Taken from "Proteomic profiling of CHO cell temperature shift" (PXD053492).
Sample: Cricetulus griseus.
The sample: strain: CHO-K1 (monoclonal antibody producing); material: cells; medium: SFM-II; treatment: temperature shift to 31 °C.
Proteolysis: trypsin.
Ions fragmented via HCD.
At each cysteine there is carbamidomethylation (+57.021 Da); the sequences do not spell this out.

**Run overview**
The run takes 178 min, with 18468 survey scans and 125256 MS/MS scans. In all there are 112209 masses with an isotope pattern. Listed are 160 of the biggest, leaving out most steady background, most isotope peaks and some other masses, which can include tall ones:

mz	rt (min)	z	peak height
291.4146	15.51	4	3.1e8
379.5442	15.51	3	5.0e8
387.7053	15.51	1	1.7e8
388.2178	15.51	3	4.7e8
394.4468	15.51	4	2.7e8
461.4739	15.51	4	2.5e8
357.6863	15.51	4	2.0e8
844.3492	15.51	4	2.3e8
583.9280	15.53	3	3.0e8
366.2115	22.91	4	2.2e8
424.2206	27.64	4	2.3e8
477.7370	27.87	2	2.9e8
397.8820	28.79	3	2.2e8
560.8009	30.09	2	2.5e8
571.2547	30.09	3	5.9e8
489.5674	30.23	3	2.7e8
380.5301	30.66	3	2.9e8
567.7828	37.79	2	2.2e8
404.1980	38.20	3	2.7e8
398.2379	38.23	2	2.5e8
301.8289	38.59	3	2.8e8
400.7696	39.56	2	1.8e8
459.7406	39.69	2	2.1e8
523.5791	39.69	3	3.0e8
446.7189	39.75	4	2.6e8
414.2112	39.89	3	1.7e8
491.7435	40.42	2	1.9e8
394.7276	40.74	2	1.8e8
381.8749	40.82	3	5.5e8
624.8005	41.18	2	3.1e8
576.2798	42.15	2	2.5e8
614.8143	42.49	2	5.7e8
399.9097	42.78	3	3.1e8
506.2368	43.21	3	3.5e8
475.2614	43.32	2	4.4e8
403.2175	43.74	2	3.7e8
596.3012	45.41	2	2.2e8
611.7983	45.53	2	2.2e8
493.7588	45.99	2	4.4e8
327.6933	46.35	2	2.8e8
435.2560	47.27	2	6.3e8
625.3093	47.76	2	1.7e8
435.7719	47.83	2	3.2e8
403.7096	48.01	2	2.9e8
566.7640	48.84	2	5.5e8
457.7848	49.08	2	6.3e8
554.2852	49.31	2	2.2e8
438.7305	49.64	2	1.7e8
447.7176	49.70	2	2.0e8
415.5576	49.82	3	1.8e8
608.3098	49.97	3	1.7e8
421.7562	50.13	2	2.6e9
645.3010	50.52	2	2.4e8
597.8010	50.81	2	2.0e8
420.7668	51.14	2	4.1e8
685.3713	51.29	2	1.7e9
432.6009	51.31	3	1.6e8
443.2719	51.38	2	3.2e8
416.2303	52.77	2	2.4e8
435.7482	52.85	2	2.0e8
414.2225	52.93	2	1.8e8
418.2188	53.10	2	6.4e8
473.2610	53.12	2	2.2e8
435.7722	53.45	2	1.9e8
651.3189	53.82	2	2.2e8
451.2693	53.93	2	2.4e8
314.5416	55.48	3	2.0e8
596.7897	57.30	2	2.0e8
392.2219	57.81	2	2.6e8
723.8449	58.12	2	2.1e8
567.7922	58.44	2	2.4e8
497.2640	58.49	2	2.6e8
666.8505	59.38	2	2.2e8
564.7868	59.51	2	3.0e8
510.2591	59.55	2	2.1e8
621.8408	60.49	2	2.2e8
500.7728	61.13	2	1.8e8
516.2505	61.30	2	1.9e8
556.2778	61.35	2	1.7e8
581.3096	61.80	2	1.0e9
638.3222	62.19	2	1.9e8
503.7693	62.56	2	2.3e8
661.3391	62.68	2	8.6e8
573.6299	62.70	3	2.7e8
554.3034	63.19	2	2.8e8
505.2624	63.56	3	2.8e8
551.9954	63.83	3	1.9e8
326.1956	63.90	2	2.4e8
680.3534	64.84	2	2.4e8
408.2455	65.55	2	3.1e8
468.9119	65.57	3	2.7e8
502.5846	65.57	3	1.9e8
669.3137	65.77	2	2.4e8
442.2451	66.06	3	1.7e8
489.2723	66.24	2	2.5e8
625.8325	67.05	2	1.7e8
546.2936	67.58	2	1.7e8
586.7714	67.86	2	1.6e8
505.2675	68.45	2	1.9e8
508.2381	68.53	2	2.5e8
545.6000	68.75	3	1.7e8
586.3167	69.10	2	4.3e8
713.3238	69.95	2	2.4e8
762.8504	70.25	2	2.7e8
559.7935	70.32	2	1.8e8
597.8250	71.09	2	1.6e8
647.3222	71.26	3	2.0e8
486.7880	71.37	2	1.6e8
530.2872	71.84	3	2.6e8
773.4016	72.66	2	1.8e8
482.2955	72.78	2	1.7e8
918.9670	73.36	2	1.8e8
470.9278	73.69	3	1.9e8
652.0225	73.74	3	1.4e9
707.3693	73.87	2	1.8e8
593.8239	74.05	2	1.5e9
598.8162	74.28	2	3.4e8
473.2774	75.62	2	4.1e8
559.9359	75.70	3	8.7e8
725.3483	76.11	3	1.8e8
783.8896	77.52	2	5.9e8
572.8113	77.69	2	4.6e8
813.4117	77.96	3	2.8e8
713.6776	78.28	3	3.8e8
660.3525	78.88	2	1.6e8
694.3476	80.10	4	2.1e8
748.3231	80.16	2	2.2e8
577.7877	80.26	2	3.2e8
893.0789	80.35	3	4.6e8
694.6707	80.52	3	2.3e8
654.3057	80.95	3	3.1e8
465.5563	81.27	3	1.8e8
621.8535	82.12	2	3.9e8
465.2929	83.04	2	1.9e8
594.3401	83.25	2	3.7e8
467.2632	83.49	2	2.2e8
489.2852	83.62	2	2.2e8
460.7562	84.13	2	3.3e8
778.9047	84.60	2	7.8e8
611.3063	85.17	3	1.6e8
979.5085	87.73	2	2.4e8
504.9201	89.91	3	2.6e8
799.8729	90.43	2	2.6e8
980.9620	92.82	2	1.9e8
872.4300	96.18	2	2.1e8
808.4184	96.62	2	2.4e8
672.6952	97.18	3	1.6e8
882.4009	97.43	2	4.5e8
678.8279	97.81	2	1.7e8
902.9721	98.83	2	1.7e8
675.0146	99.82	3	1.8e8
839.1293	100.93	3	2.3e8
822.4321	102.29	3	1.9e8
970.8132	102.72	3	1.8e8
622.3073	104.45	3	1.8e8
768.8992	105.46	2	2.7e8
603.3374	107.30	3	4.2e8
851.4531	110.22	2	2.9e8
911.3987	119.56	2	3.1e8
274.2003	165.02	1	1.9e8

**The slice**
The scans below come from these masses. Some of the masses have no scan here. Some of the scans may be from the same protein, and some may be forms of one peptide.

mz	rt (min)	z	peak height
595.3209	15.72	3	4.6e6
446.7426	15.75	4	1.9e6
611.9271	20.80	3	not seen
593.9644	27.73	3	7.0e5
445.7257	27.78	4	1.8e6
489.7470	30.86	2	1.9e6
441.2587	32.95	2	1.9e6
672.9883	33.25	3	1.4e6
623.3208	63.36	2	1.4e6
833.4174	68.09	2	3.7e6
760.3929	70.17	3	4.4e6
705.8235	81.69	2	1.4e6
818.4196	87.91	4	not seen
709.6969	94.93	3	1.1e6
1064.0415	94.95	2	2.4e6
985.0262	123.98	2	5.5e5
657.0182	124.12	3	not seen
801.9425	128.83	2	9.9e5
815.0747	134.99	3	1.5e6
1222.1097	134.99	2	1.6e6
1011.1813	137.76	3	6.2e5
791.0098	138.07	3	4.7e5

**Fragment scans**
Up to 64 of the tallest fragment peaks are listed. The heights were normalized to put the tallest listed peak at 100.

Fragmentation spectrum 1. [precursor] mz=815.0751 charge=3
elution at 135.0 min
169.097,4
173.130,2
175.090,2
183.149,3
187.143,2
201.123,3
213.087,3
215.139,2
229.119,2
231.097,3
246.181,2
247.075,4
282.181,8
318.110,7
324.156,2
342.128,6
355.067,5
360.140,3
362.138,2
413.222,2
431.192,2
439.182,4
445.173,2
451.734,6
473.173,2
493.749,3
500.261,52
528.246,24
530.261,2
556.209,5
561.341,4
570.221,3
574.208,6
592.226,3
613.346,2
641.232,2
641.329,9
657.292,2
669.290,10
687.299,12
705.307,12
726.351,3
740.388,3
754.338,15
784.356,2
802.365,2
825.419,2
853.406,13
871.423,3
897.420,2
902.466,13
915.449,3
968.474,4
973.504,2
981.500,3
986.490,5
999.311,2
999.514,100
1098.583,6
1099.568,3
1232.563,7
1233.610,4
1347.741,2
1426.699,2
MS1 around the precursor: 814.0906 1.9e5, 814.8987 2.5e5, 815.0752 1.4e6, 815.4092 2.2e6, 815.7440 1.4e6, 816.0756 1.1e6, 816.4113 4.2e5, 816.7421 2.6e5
Ion assignments:
246.181	y2
561.341	y5
902.466	y8
451.734	y8(2+)
999.514	y9
500.261	y9(2+)
1098.583	y10
231.097	b2
360.140	b3
592.226	b5
705.307	b6
802.365	b7
915.449	b8
986.490	b9
1232.563	b11
981.500	y9-18
213.087	b2-18
342.128	b3-18
473.173	b4-18
687.299	b6-18
784.356	b7-18
968.474	b9-18
1426.699	b13-18
187.143	int(TL-28)
201.123	int(DL-28)
215.139	int(TL)
229.119	int(DL)
247.075	int(MD)
282.181	int(PIA)
318.110	int(AMD)
324.156	int(PPE)
362.138	int(TEM)
413.222	int(PIAM)
431.192	int(IAMD)
439.182	int(PPED)
528.246	int(PIAMD)
570.221	int(PPEDM)
641.329	int(PIAMDL)
657.292	int(PEDMAL)
Proposed sequence: ETEMTLPIAMDLVPPEDMALVK - 99%
Protein: Microtubule-associated protein (Map4, A0A8C2LVF8)

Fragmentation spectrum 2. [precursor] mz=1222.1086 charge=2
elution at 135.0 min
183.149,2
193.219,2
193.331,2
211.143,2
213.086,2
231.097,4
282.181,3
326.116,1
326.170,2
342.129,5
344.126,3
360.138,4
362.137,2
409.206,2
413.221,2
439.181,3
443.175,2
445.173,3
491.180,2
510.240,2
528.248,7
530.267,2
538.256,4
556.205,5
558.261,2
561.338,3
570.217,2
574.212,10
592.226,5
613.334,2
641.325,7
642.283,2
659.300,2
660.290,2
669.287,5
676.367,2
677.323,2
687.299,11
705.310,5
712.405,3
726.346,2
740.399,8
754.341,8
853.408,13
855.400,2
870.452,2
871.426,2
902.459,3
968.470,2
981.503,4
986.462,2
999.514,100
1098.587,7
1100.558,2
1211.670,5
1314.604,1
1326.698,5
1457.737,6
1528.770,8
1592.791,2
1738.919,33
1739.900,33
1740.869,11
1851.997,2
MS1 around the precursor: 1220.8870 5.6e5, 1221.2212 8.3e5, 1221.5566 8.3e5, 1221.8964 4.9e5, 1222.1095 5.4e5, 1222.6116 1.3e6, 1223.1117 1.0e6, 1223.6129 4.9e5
Same neutral mass as scan 1, at another charge and at about the same time. Shared peaks include that scan's b2, b3, b5, b6, y5, y8, y9 and y10.
Ion assignments:
561.338	y5
676.367	y6
902.459	y8
999.514	y9
1098.587	y10
1211.670	y11
1326.698	y12
1457.737	y13
1528.770	y14
1738.919	y16
1851.997	y17
231.097	b2
360.138	b3
491.180	b4
592.226	b5
705.310	b6
981.503	y9-18
213.086	b2-18
342.129	b3-18
574.212	b5-18
687.299	b6-18
968.470	b9-18
183.149	int(LP-28)
211.143	int(LP)
282.181	int(PIA)
344.126	int(TEM-18)
362.137	int(TEM)
413.221	int(PIAM)
439.181	int(PPED)
528.248	int(PIAMD)
570.217	int(PPEDM)
Proposed sequence: ETEMTLPIAMDLVPPEDMALVK - 99%
Protein: Microtubule-associated protein (Map4, A0A8C2LVF8)

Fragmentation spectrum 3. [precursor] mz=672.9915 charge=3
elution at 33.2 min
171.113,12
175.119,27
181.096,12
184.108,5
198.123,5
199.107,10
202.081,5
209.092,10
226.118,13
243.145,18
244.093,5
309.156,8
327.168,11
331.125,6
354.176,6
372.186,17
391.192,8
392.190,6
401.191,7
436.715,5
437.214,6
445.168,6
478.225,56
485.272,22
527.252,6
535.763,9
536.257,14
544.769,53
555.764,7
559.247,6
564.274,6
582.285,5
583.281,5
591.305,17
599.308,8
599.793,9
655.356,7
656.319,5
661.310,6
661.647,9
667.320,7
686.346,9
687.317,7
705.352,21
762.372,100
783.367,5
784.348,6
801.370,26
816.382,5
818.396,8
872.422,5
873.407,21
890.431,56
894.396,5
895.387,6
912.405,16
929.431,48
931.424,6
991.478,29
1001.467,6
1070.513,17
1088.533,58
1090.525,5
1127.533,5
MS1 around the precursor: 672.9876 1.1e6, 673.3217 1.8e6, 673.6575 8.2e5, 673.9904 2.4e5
Ion assignments:
175.119	y1
391.192	y3
478.225	y4
591.305	y5
705.352	y6
762.372	y7
890.431	y8
991.478	y9
1088.533	y10
544.769	y10(2+)
243.145	b2
372.186	b3
485.272	b4
599.308	b5
686.346	b6
801.370	b7
401.191	b7(2+)
929.431	b8
1127.533	b10
564.274	b10(2+)
872.422	y8-18
873.407	y8-17
436.715	y8-18(2+)
1070.513	y10-18
535.763	y10-18(2+)
536.257	y10-17(2+)
599.793	y11-18(2+)
226.118	b2-17
354.176	b3-18
582.285	b5-17
783.367	b7-18
784.348	b7-17
912.405	b8-17
667.320	p-17(3+)
171.113	int(PT-28)
181.096	int(PT-18)
199.107	int(PT)
202.081	int(NS)
244.093	int(DQ)
309.156	int(QPT-18)
327.168	int(QPT)
331.125	int(SDQ)
445.168	int(NSDQ)
437.214	y8-18(2+) 13C
Proposed sequence: NKEINSDQPTQGNISTDR - 99%
Protein: PDS5 cohesin associated factor A (Pds5a, A0A8C2LFI0)

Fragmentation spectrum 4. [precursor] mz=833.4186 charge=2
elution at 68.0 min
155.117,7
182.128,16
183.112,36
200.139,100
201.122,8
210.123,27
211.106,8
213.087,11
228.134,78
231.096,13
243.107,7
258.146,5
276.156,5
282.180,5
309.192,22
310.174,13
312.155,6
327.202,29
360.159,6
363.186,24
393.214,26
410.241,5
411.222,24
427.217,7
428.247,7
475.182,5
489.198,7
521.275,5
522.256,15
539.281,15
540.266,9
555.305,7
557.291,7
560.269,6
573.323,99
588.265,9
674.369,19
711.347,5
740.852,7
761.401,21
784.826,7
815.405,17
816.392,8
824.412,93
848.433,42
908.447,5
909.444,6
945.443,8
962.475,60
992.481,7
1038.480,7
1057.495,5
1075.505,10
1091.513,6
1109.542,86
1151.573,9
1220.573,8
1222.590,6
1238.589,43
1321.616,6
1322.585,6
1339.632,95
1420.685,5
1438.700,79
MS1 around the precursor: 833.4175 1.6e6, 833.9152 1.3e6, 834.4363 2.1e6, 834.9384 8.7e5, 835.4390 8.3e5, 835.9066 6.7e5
Ion assignments:
276.156	y2
363.186	y3
573.323	y5
674.369	y6
761.401	y7
848.433	y8
962.475	y9
1109.542	y10
1238.589	y11
1339.632	y12
1438.700	y13
228.134	b2
327.202	b3
428.247	b4
557.291	b5
258.146	y2-18
945.443	y9-17
1220.573	y11-18
1321.616	y12-18
1420.685	y13-18
711.347	y13-17(2+)
210.123	b2-18
211.106	b2-17
309.192	b3-18
310.174	b3-17
410.241	b4-18
411.222	b4-17
539.281	b5-18
540.266	b5-17
1075.505	b10-18
200.139	a2
824.412	p-18(2+)
183.112	int(VT-18)
201.122	int(VT)
213.087	int(TE-18)
231.096	int(TE)
427.217	int(PLSE)
Proposed sequence: QVVTEFNSSTPLSEK - 99%
Protein: Microtubule-associated protein (Map4, A0A8C2LVF8)

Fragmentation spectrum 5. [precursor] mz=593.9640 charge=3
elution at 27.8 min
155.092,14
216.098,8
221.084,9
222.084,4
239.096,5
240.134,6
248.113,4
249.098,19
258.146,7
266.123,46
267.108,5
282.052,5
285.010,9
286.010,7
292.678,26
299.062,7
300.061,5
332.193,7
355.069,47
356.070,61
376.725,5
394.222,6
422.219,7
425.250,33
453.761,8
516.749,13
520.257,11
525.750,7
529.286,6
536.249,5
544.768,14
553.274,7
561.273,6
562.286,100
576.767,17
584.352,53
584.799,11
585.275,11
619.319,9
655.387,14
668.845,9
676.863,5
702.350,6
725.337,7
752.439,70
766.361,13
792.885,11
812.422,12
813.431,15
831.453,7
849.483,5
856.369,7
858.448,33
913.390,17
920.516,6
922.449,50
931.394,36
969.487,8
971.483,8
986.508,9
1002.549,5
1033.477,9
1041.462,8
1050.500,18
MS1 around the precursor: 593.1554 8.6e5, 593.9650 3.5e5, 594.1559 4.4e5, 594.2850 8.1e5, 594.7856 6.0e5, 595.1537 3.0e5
Ion assignments:
584.352	y5
292.678	y5(2+)
655.387	y6
752.439	y7
376.725	y7(2+)
849.483	y8
425.250	y8(2+)
453.761	y9(2+)
668.845	y13(2+)
931.394	b9
856.369	b8-18
913.390	b9-18
Proposed sequence: ADEKVDESGPPAPSKPR - 90%
Protein: PDS5 cohesin associated factor A (Pds5a, A0A8C2LFI0)

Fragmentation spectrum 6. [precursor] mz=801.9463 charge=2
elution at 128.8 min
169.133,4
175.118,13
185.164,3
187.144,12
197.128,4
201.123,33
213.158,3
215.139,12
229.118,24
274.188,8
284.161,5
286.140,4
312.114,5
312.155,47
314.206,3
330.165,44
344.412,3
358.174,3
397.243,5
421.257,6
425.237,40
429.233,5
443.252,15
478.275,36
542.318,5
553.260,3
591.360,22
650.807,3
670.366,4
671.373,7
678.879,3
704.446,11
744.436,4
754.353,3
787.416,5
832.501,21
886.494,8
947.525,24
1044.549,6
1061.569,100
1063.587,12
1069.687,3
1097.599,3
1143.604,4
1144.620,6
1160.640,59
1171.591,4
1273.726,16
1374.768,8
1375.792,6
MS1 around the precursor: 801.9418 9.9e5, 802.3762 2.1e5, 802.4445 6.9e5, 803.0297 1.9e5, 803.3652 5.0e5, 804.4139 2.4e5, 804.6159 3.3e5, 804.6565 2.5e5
Ion assignments:
175.118	y1
274.188	y2
421.257	y3
478.275	y4
591.360	y5
704.446	y6
832.501	y7
947.525	y8
1061.569	y9
1160.640	y10
1273.726	y11
1374.768	y12
744.436	y13(2+)
229.118	b2
330.165	b3
443.252	b4
542.318	b5
1044.549	y9-17
1143.604	y10-17
678.879	y12-18(2+)
312.155	b3-18
425.237	b4-18
754.353	b7-17
201.123	a2
185.164	int(LV-28)
187.144	int(LT-28)
197.128	int(LT-18)
213.158	int(LV)
215.139	int(LT)
314.206	int(TLV)
Proposed sequence: DLTLVNDQLLGFVR - 99%
Protein: PDS5 cohesin associated factor A (Pds5a, A0A8C2LFI0)

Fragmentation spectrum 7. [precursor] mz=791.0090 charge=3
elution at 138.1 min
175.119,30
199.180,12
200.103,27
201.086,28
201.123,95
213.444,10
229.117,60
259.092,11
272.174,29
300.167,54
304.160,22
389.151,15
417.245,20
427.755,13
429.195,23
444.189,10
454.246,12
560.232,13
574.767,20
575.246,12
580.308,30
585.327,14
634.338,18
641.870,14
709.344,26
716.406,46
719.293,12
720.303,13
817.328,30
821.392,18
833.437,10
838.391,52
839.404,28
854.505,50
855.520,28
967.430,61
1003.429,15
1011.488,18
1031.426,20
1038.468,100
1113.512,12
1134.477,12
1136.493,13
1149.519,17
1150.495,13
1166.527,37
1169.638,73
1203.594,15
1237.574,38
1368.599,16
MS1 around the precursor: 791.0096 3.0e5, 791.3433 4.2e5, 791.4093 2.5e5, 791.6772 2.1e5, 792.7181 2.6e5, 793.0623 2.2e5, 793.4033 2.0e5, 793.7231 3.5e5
Ion assignments:
175.119	y1
304.160	y2
417.245	y3
580.308	y4
709.344	y5
838.391	y6
967.430	y7
1038.468	y8
1166.527	y9
1237.574	y10
1368.599	y11
229.117	b2
429.195	b4
560.232	b5
817.328	b7
1003.429	b8
1134.477	b9
1149.519	y9-17
574.767	y9-18(2+)
575.246	y9-17(2+)
201.123	a2
200.103	int(AQ)
201.086	int(AE)
259.092	int(EE)
Proposed sequence: DLAEMQEWMAQAEEEYLER - 99%
Protein: Utrophin (Utrn, A0A8C2MXZ2)

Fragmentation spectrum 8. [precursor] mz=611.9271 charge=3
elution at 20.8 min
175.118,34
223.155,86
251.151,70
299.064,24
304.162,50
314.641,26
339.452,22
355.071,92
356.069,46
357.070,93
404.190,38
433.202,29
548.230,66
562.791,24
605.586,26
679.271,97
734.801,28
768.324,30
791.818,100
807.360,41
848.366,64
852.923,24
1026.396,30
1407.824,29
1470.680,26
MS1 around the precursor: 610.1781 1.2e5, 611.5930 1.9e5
Ion assignments:
175.118	y1
304.162	y2
433.202	y3
548.230	y4
679.271	y5
807.360	y6
404.190	y6(2+)
734.801	y12(2+)
791.818	y13(2+)
848.366	y14(2+)
251.151	b2
768.324	b7
1026.396	b9
223.155	a2
605.586	p-18(3+)
Proposed sequence: HLNSSNDEEKMDEER picked at isotope +1 - 99%
Protein: Utrophin (Utrn, A0A8C2MXZ2)

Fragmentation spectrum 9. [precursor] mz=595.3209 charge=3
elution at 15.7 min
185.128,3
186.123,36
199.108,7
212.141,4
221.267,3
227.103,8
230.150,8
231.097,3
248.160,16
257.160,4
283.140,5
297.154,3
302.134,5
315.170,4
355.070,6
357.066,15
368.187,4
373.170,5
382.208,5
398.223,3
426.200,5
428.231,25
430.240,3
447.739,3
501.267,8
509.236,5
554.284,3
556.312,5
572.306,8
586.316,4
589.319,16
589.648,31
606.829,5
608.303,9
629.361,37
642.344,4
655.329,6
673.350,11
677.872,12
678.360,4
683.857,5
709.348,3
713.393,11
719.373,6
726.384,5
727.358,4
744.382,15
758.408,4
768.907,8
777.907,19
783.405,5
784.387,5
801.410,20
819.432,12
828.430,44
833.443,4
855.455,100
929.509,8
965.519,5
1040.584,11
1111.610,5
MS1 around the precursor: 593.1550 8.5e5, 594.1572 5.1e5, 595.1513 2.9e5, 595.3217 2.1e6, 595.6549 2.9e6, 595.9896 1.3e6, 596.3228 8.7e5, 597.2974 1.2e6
Ion assignments:
248.160	y2
629.361	y6
758.408	y7
855.455	y8
428.231	y8(2+)
1040.584	y10
1111.610	y11
556.312	y11(2+)
606.829	y12(2+)
642.344	y13(2+)
677.872	y14(2+)
713.393	y15(2+)
777.907	y16(2+)
828.430	y17(2+)
230.150	b2
501.267	b5
572.306	b6
673.350	b7
744.382	b8
801.410	b9
929.509	b10
683.857	b14(2+)
719.373	b15(2+)
768.907	b16(2+)
819.432	b17(2+)
212.141	b2-18
554.284	b6-18
655.329	b7-18
726.384	b8-18
727.358	b8-17
783.405	b9-18
784.387	b9-17
589.319	p-18(3+)
589.648	p-17(3+)
186.123	int(GK)
199.108	int(PE-28)
227.103	int(PE)
231.097	int(TE)
257.160	int(AGK)
283.140	int(PNA)
302.134	int(TEA)
373.170	int(TEAA)
382.208	int(PNAV)
509.236	int(PEPNA)
608.303	int(PEPNAV)
Proposed sequence: KTEAAATAGKPEPNAVTK - 99%
Protein: Microtubule-associated protein (Map4, A0A8C2LVF8)

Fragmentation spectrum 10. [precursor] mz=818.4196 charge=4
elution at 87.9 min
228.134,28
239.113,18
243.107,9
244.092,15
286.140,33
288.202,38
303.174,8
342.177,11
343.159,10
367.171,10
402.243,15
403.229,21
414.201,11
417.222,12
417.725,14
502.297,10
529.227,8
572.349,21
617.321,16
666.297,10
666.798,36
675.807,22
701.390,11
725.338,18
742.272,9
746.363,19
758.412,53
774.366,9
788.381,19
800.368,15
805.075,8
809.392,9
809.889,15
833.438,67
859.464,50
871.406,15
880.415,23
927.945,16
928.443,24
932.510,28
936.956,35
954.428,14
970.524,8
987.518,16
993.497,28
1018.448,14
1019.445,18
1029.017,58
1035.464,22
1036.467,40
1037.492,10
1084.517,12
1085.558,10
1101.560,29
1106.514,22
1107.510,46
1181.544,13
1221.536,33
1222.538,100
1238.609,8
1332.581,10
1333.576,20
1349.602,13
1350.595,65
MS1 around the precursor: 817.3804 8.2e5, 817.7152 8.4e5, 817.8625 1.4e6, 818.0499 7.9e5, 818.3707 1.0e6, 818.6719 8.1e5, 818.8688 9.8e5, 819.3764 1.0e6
Ion assignments:
303.174	y2
402.243	y3
572.349	y5
701.390	y6
758.412	y7
859.464	y8
987.518	y9
1101.560	y10
239.113	b2
367.171	b3
880.415	b16(2+)
936.956	b17(2+)
993.497	b18(2+)
1029.017	b19(2+)
1085.558	b20(2+)
871.406	b16-18(2+)
927.945	b17-18(2+)
928.443	b17-17(2+)
244.092	int(GEG)
286.140	int(DGI)
Proposed sequence: THQLELEDGISSHQPSLIAINQTGEGIVQR - 99%
Protein: Utrophin (Utrn, A0A8C2MXZ2)

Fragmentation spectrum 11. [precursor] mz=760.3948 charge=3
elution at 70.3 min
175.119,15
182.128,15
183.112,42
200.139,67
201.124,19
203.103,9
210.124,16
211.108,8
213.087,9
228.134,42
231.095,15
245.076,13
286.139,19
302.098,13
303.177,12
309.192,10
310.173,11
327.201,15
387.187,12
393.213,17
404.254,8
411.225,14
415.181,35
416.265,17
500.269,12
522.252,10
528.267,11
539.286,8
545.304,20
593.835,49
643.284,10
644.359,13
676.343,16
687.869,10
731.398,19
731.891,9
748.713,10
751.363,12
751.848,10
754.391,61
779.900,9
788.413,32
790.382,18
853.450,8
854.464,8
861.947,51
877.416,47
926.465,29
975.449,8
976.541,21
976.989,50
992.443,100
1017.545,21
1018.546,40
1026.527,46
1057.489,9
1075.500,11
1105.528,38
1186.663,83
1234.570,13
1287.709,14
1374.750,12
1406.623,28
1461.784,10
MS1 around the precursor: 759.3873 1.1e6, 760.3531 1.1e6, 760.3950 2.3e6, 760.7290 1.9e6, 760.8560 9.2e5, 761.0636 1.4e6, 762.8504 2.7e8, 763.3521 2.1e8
Against scan 4, the neutral mass is about 613.34 Da heavier. Shared peaks include that scan's b2 and b3. Moved by the same mass: scan 4's y3 to 976.541 (y9 here), y5 to 1186.663 (y11 here), y6 to 1287.709 (y12 here), y7 to 1374.750 (y13 here), y8 to 1461.784 (y14 here).
Ion assignments:
404.254	y4
976.541	y9
545.304	y10(2+)
1186.663	y11
593.835	y11(2+)
1287.709	y12
644.359	y12(2+)
1374.750	y13
687.869	y13(2+)
1461.784	y14
731.398	y14(2+)
788.413	y15(2+)
861.947	y16(2+)
926.465	y17(2+)
976.989	y18(2+)
1026.527	y19(2+)
228.134	b2
327.201	b3
779.900	y15-17(2+)
210.124	b2-18
211.108	b2-17
309.192	b3-18
310.173	b3-17
411.225	b4-17
539.286	b5-18
975.449	b9-17
1075.500	b10-18
200.139	a2
754.391	p-18(3+)
183.112	int(VT-18)
201.124	int(VT)
203.103	int(TE-28)
213.087	int(TE-18)
231.095	int(TE)
387.187	int(EKE)
Proposed sequence: QVVTEFNSSTPLSEKEVASVK - 99%
Protein: Microtubule-associated protein (Map4, A0A8C2LVF8)
Apparently also in the isolation window: IGDELDSNMELQR, 2+, precursor 760.35. Ions: y1 175.119, b3 286.139, y2 303.177, b4 415.181, b5 528.267, y5 676.343, y6 790.382, y7 877.416, y8 992.443, y9 1105.528, y10 1234.570, y12 1406.623

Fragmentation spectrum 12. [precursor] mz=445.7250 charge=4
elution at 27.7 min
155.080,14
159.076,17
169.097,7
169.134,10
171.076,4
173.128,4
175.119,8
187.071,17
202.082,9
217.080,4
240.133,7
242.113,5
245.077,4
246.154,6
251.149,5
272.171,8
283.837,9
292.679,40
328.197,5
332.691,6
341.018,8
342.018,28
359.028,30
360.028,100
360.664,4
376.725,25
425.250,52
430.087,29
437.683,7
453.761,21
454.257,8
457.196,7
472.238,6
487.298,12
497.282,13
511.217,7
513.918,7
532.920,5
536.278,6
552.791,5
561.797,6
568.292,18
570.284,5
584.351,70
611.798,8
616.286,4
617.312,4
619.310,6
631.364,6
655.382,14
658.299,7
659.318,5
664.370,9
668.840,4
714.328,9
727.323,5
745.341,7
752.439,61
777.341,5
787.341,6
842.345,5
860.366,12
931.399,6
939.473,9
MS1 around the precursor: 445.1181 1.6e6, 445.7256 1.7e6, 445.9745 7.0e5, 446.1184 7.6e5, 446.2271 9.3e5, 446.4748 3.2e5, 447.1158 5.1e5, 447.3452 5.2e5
The same neutral mass as scan 5, at another charge and at about the same time. The peaks in common include that scan's y5, y5(2+), y6, y7, y7(2+), y8(2+), y9(2+) and y13(2+).
Ion assignments:
175.119	y1
272.171	y2
487.298	y4
584.351	y5
292.679	y5(2+)
655.382	y6
328.197	y6(2+)
752.439	y7
376.725	y7(2+)
425.250	y8(2+)
283.837	y8(3+)
453.761	y9(2+)
561.797	y11(2+)
619.310	y12(2+)
668.840	y13(2+)
570.284	y16(3+)
187.071	b2
658.299	b6
787.341	b7
931.399	b9
552.791	y11-18(2+)
457.196	b9-18(2+)
159.076	a2
155.080	int(GP)
169.097	int(PA)
217.080	int(ES)
242.113	int(SGP)
245.077	int(DE)
472.238	int(DEKV)
Proposed sequence: ADEKVDESGPPAPSKPR - 99%
Protein: PDS5 cohesin associated factor A (Pds5a, A0A8C2LFI0)

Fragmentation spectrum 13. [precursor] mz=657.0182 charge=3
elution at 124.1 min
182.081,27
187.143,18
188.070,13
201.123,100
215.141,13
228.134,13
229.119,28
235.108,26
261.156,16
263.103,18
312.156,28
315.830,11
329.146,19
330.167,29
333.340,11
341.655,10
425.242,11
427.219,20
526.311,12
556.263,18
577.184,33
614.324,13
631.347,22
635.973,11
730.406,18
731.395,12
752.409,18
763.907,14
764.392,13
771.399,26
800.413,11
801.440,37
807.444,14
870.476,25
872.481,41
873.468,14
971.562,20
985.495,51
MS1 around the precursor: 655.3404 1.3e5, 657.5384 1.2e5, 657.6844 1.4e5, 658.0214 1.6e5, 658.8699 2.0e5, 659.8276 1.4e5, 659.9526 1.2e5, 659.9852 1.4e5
Ion assignments:
261.156	y2
631.347	y5
730.406	y6
801.440	y7
872.481	y8
971.562	y9
763.907	y14(2+)
229.119	b2
330.167	b3
614.324	y5-17
312.156	b3-18
425.242	b4-18
201.123	a2
187.143	int(IT-28)
215.141	int(IT)
228.134	int(VQ)
427.219	int(LPSE)
556.263	int(PSELE)
Proposed sequence: DITLPSELEVAAVQIENK - 99%
Protein: Microtubule-associated protein (Map4, A0A8C2LVF8)

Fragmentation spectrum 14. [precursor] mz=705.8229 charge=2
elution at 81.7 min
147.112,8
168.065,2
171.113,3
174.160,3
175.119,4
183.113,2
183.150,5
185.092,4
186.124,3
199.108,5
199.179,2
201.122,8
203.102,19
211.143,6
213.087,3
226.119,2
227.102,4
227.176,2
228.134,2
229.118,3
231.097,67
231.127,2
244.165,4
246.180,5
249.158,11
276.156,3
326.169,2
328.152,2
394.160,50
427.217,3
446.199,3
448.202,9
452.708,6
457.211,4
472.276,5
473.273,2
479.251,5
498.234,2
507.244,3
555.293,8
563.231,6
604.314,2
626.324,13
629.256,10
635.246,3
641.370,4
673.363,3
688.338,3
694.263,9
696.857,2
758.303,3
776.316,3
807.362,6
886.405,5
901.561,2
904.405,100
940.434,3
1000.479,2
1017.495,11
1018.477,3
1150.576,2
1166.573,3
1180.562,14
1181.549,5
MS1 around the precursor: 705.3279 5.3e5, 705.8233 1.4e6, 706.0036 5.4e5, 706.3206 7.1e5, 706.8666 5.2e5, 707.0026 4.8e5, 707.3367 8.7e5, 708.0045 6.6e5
Ion assignments:
147.112	y1
276.156	y2
448.202	y4
563.231	y5
694.263	y6
807.362	y7
904.405	y8
452.708	y8(2+)
1017.495	y9
1180.562	y10
231.097	b2
394.160	b3
507.244	b4
886.405	y8-18
1000.479	y9-17
213.087	b2-18
203.102	a2
479.251	a4
183.150	int(IP-28)
211.143	int(IP)
457.211	int(PLMD)
629.256	int(PLMDGD)
Proposed sequence: TEYIPLMDGDEK - 99%
Protein: Microtubule-associated protein (Map4, A0A8C2LVF8)

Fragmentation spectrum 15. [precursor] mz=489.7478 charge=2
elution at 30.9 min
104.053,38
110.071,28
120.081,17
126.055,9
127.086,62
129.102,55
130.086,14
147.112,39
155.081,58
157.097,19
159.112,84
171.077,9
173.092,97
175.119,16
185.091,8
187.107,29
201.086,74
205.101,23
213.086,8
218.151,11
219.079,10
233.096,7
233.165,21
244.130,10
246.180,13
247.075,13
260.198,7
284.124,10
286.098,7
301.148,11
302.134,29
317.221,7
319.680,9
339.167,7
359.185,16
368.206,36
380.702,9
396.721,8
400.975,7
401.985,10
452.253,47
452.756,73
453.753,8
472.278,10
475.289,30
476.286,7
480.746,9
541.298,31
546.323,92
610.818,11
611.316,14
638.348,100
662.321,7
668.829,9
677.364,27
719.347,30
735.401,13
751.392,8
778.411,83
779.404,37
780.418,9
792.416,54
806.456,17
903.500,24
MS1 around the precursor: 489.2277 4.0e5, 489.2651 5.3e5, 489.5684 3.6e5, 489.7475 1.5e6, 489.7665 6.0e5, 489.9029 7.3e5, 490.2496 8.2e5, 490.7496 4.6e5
Ion assignments:
147.112	y1
246.180	y2
317.221	y3
475.289	y5
546.323	y6
677.364	y7
778.411	y8
201.086	b2
302.134	b3
129.102	y1-18
130.086	y1-17
380.702	y8-18(2+)
284.124	b3-18
173.092	a2
480.746	p-18(2+)
301.148	int(ASAA)
104.053	Imm-M
Proposed sequence: AETMASAAVK - 99%
Protein: NAD(P)H-hydrate epimerase (Naxe, A0A8C2MZF4)

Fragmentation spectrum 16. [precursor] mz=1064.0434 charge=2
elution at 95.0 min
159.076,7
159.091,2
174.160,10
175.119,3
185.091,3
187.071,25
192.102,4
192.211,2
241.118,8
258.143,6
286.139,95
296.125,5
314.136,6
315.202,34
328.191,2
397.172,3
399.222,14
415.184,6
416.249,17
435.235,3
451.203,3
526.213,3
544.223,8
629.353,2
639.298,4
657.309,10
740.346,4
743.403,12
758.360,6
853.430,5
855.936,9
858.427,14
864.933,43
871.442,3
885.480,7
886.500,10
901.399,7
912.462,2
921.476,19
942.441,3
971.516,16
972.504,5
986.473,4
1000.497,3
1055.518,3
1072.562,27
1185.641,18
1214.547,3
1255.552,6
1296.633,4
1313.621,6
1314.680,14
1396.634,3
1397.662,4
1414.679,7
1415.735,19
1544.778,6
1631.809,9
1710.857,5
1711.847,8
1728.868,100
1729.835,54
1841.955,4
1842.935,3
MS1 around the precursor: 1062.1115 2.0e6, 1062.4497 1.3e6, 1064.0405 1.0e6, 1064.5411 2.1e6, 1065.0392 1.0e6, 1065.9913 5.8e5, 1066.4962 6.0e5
Ion assignments:
315.202	y3
416.249	y4
743.403	y7
858.427	y8
971.516	y9
1072.562	y10
1185.641	y11
1314.680	y12
1415.735	y13
1544.778	y14
1631.809	y15
1728.868	y16
864.933	y16(2+)
1841.955	y17
921.476	y17(2+)
187.071	b2
286.139	b3
399.222	b4
942.441	b9
1055.518	b10
1711.847	b16
1710.857	y16-18
855.936	y16-18(2+)
912.462	y17-18(2+)
159.076	a2
258.143	a3
185.091	int(PS)
296.125	int(PSE-18)
314.136	int(PSE)
415.184	int(PSET)
544.223	int(PSETE)
657.309	int(PSETEL)
Proposed sequence: DAVLPSETELTLDNNVTPAK - 99%
Protein: Microtubule-associated protein (Map4, A0A8C2LVF8)

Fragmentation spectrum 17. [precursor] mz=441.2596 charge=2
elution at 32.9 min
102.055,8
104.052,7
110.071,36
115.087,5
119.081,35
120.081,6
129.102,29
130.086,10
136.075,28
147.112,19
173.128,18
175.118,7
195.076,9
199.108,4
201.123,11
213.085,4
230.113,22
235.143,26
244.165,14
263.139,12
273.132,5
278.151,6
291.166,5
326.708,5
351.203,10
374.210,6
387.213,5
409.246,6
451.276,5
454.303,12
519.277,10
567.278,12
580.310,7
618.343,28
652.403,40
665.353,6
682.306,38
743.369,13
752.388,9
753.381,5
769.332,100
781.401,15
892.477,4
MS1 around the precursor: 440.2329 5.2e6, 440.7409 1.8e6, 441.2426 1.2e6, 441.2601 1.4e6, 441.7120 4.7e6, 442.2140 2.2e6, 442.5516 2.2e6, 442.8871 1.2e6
Ion assignments:
147.112	y1
244.165	y2
454.303	y4
652.403	y6
326.708	y6(2+)
230.113	b2
129.102	y1-18
130.086	y1-17
213.085	b2-17
Proposed sequence: TQPTPLPK - 90%
Protein: Microtubule-associated protein (Map4, A0A8C2LVF8)
Apparently also in the isolation window: ISDSEGFK, 2+, precursor 441.71. Ions: b2 201.123, y3 351.203, y5 567.278, y6 682.306, y7 769.332

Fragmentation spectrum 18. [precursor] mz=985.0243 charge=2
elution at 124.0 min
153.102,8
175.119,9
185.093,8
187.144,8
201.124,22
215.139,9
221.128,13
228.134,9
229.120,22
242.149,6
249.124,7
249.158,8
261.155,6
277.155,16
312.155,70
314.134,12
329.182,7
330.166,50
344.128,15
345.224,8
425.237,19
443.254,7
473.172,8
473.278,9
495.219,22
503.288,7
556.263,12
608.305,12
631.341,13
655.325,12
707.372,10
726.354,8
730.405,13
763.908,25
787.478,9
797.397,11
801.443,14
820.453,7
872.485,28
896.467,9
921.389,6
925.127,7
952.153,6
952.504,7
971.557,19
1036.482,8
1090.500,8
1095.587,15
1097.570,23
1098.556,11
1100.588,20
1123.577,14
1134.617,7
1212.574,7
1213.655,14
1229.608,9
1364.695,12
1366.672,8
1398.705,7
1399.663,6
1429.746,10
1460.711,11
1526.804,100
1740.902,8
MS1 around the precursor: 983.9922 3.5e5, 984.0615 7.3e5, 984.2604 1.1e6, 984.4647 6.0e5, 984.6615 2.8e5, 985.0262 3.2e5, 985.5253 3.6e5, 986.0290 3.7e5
The same neutral mass as scan 13, at another charge and at about the same time. Recurring here: that scan's b3, y2, y5, y6, y7, y8, y9 and y14(2+).
Ion assignments:
261.155	y2
503.288	y4
631.341	y5
730.405	y6
801.443	y7
872.485	y8
971.557	y9
1100.588	y10
1213.655	y11
1429.746	y13
1526.804	y14
763.908	y14(2+)
820.453	y15(2+)
229.120	b2
330.166	b3
443.254	b4
1097.570	b10
312.155	b3-18
425.237	b4-18
201.124	a2
185.093	int(PS)
187.144	int(IT-28)
215.139	int(IT)
228.134	int(VQ)
242.149	int(QI)
314.134	int(PSE)
556.263	int(PSELE)
655.325	int(PSELEV)
Proposed sequence: DITLPSELEVAAVQIENK - 99%
Protein: Microtubule-associated protein (Map4, A0A8C2LVF8)

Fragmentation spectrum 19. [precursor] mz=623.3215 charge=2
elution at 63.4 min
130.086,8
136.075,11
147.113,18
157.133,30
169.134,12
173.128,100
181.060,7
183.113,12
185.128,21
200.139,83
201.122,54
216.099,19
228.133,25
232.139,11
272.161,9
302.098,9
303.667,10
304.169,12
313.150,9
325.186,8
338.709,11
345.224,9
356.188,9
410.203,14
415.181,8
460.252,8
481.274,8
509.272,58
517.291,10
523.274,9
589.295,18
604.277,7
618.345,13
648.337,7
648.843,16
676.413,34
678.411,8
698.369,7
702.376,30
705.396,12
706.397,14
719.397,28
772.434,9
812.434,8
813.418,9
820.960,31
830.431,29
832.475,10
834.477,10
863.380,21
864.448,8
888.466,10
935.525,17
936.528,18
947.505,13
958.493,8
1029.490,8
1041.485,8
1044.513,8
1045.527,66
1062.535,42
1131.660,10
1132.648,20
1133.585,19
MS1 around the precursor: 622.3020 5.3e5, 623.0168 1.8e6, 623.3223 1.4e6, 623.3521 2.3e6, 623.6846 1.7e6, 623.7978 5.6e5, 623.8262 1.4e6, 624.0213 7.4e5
Ion assignments:
232.139	y2
345.224	y3
460.252	y4
589.295	y5
702.376	y6
830.431	y7
958.493	y8
1045.527	y9
523.274	y9(2+)
201.122	b2
812.434	y7-18
813.418	y7-17
183.113	b2-18
173.128	a2
Proposed sequence: TVSQQLEDLGR - 99%
Protein: Utrophin (Utrn, A0A8C2MXZ2)
Apparently also in the isolation window: LADDLTTLQEK, 2+, precursor 623.83. Ions: y1 147.113, b2 185.128, b4 415.181, y5 618.345, y6 719.397, y7 832.475, y8 947.505, y9 1062.535

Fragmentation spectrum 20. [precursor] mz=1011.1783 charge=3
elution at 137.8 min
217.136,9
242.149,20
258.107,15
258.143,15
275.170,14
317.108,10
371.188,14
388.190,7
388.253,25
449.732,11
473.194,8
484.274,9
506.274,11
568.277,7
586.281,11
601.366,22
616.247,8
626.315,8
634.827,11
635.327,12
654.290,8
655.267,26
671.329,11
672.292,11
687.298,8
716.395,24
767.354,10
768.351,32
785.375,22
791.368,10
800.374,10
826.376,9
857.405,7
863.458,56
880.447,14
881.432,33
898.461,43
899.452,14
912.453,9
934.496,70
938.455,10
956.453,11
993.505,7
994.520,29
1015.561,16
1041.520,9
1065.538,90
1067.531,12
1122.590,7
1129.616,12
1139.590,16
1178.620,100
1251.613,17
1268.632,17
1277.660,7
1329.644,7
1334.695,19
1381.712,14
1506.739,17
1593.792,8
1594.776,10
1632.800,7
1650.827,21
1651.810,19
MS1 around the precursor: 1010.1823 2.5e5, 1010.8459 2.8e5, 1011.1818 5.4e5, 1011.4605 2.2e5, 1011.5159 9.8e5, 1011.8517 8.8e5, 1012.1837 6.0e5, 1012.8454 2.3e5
Ion assignments:
275.170	y2
388.253	y3
601.366	y5
716.395	y6
863.458	y7
934.496	y8
1065.538	y9
1178.620	y10
1334.695	y12
1506.739	y14
1593.792	y15
1650.827	y16
1067.531	y20(2+)
672.292	b6
785.375	b7
898.461	b8
1139.590	b10
1268.632	b11
1381.712	b12
258.143	y2-17
1632.800	y16-18
938.455	y18-17(2+)
654.290	b6-18
655.267	b6-17
767.354	b7-18
768.351	b7-17
880.447	b8-18
881.432	b8-17
994.520	b9-17
1122.590	b10-17
1251.613	b11-17
242.149	int(QL)
258.107	int(QE)
317.108	int(SDN)
371.188	int(LQE)
484.274	int(LLQE)
Proposed sequence: QVSDNQLLLQELGSGDGVIMAFDNVLQK - 99%
Protein: Utrophin (Utrn, A0A8C2MXZ2)

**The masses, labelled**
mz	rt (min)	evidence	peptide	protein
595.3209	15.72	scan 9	KTEAAATAGKPEPNAVTK	Map4
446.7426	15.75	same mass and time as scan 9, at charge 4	KTEAAATAGKPEPNAVTK	Map4
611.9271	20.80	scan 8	HLNSSNDEEKMDEER picked at isotope +1	Utrn
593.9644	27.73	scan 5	ADEKVDESGPPAPSKPR	Pds5a
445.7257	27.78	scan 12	ADEKVDESGPPAPSKPR	Pds5a
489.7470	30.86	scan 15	AETMASAAVK	Naxe
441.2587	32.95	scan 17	TQPTPLPK	Map4
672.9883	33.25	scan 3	NKEINSDQPTQGNISTDR	Pds5a
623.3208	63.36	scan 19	TVSQQLEDLGR	Utrn
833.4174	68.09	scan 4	QVVTEFNSSTPLSEK	Map4
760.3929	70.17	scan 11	QVVTEFNSSTPLSEKEVASVK	Map4
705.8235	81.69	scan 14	TEYIPLMDGDEK	Map4
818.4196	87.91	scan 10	THQLELEDGISSHQPSLIAINQTGEGIVQR	Utrn
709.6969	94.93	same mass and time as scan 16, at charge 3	DAVLPSETELTLDNNVTPAK	Map4
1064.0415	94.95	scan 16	DAVLPSETELTLDNNVTPAK	Map4
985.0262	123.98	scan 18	DITLPSELEVAAVQIENK	Map4
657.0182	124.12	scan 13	DITLPSELEVAAVQIENK	Map4
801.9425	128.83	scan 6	DLTLVNDQLLGFVR	Pds5a
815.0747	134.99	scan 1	ETEMTLPIAMDLVPPEDMALVK	Map4
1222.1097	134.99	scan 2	ETEMTLPIAMDLVPPEDMALVK	Map4
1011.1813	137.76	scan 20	QVSDNQLLLQELGSGDGVIMAFDNVLQK	Utrn
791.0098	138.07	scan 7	DLAEMQEWMAQAEEEYLER	Utrn

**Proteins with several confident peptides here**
- Scans 1, 2, 4, 9, 11, 13, 14, 16, 17 and 18: 8 peptides of Microtubule-associated protein (Map4, A0A8C2LVF8). These scans cover residues 45-56, 355-376, 485-505, 520-557, 680-687 and 920-937 of its 1112 residues.
- Scans 3, 5, 6 and 12: 3 peptides of PDS5 cohesin associated factor A (Pds5a, A0A8C2LFI0). These scans cover residues 390-403, 1217-1234 and 1252-1268 of its 1336 residues.
- Scans 7, 8, 10, 19 and 20: 5 peptides of Utrophin (Utrn, A0A8C2MXZ2). These scans cover residues 782-792, 1133-1151, 1793-1807, 2017-2046 and 2371-2398 of its 3430 residues.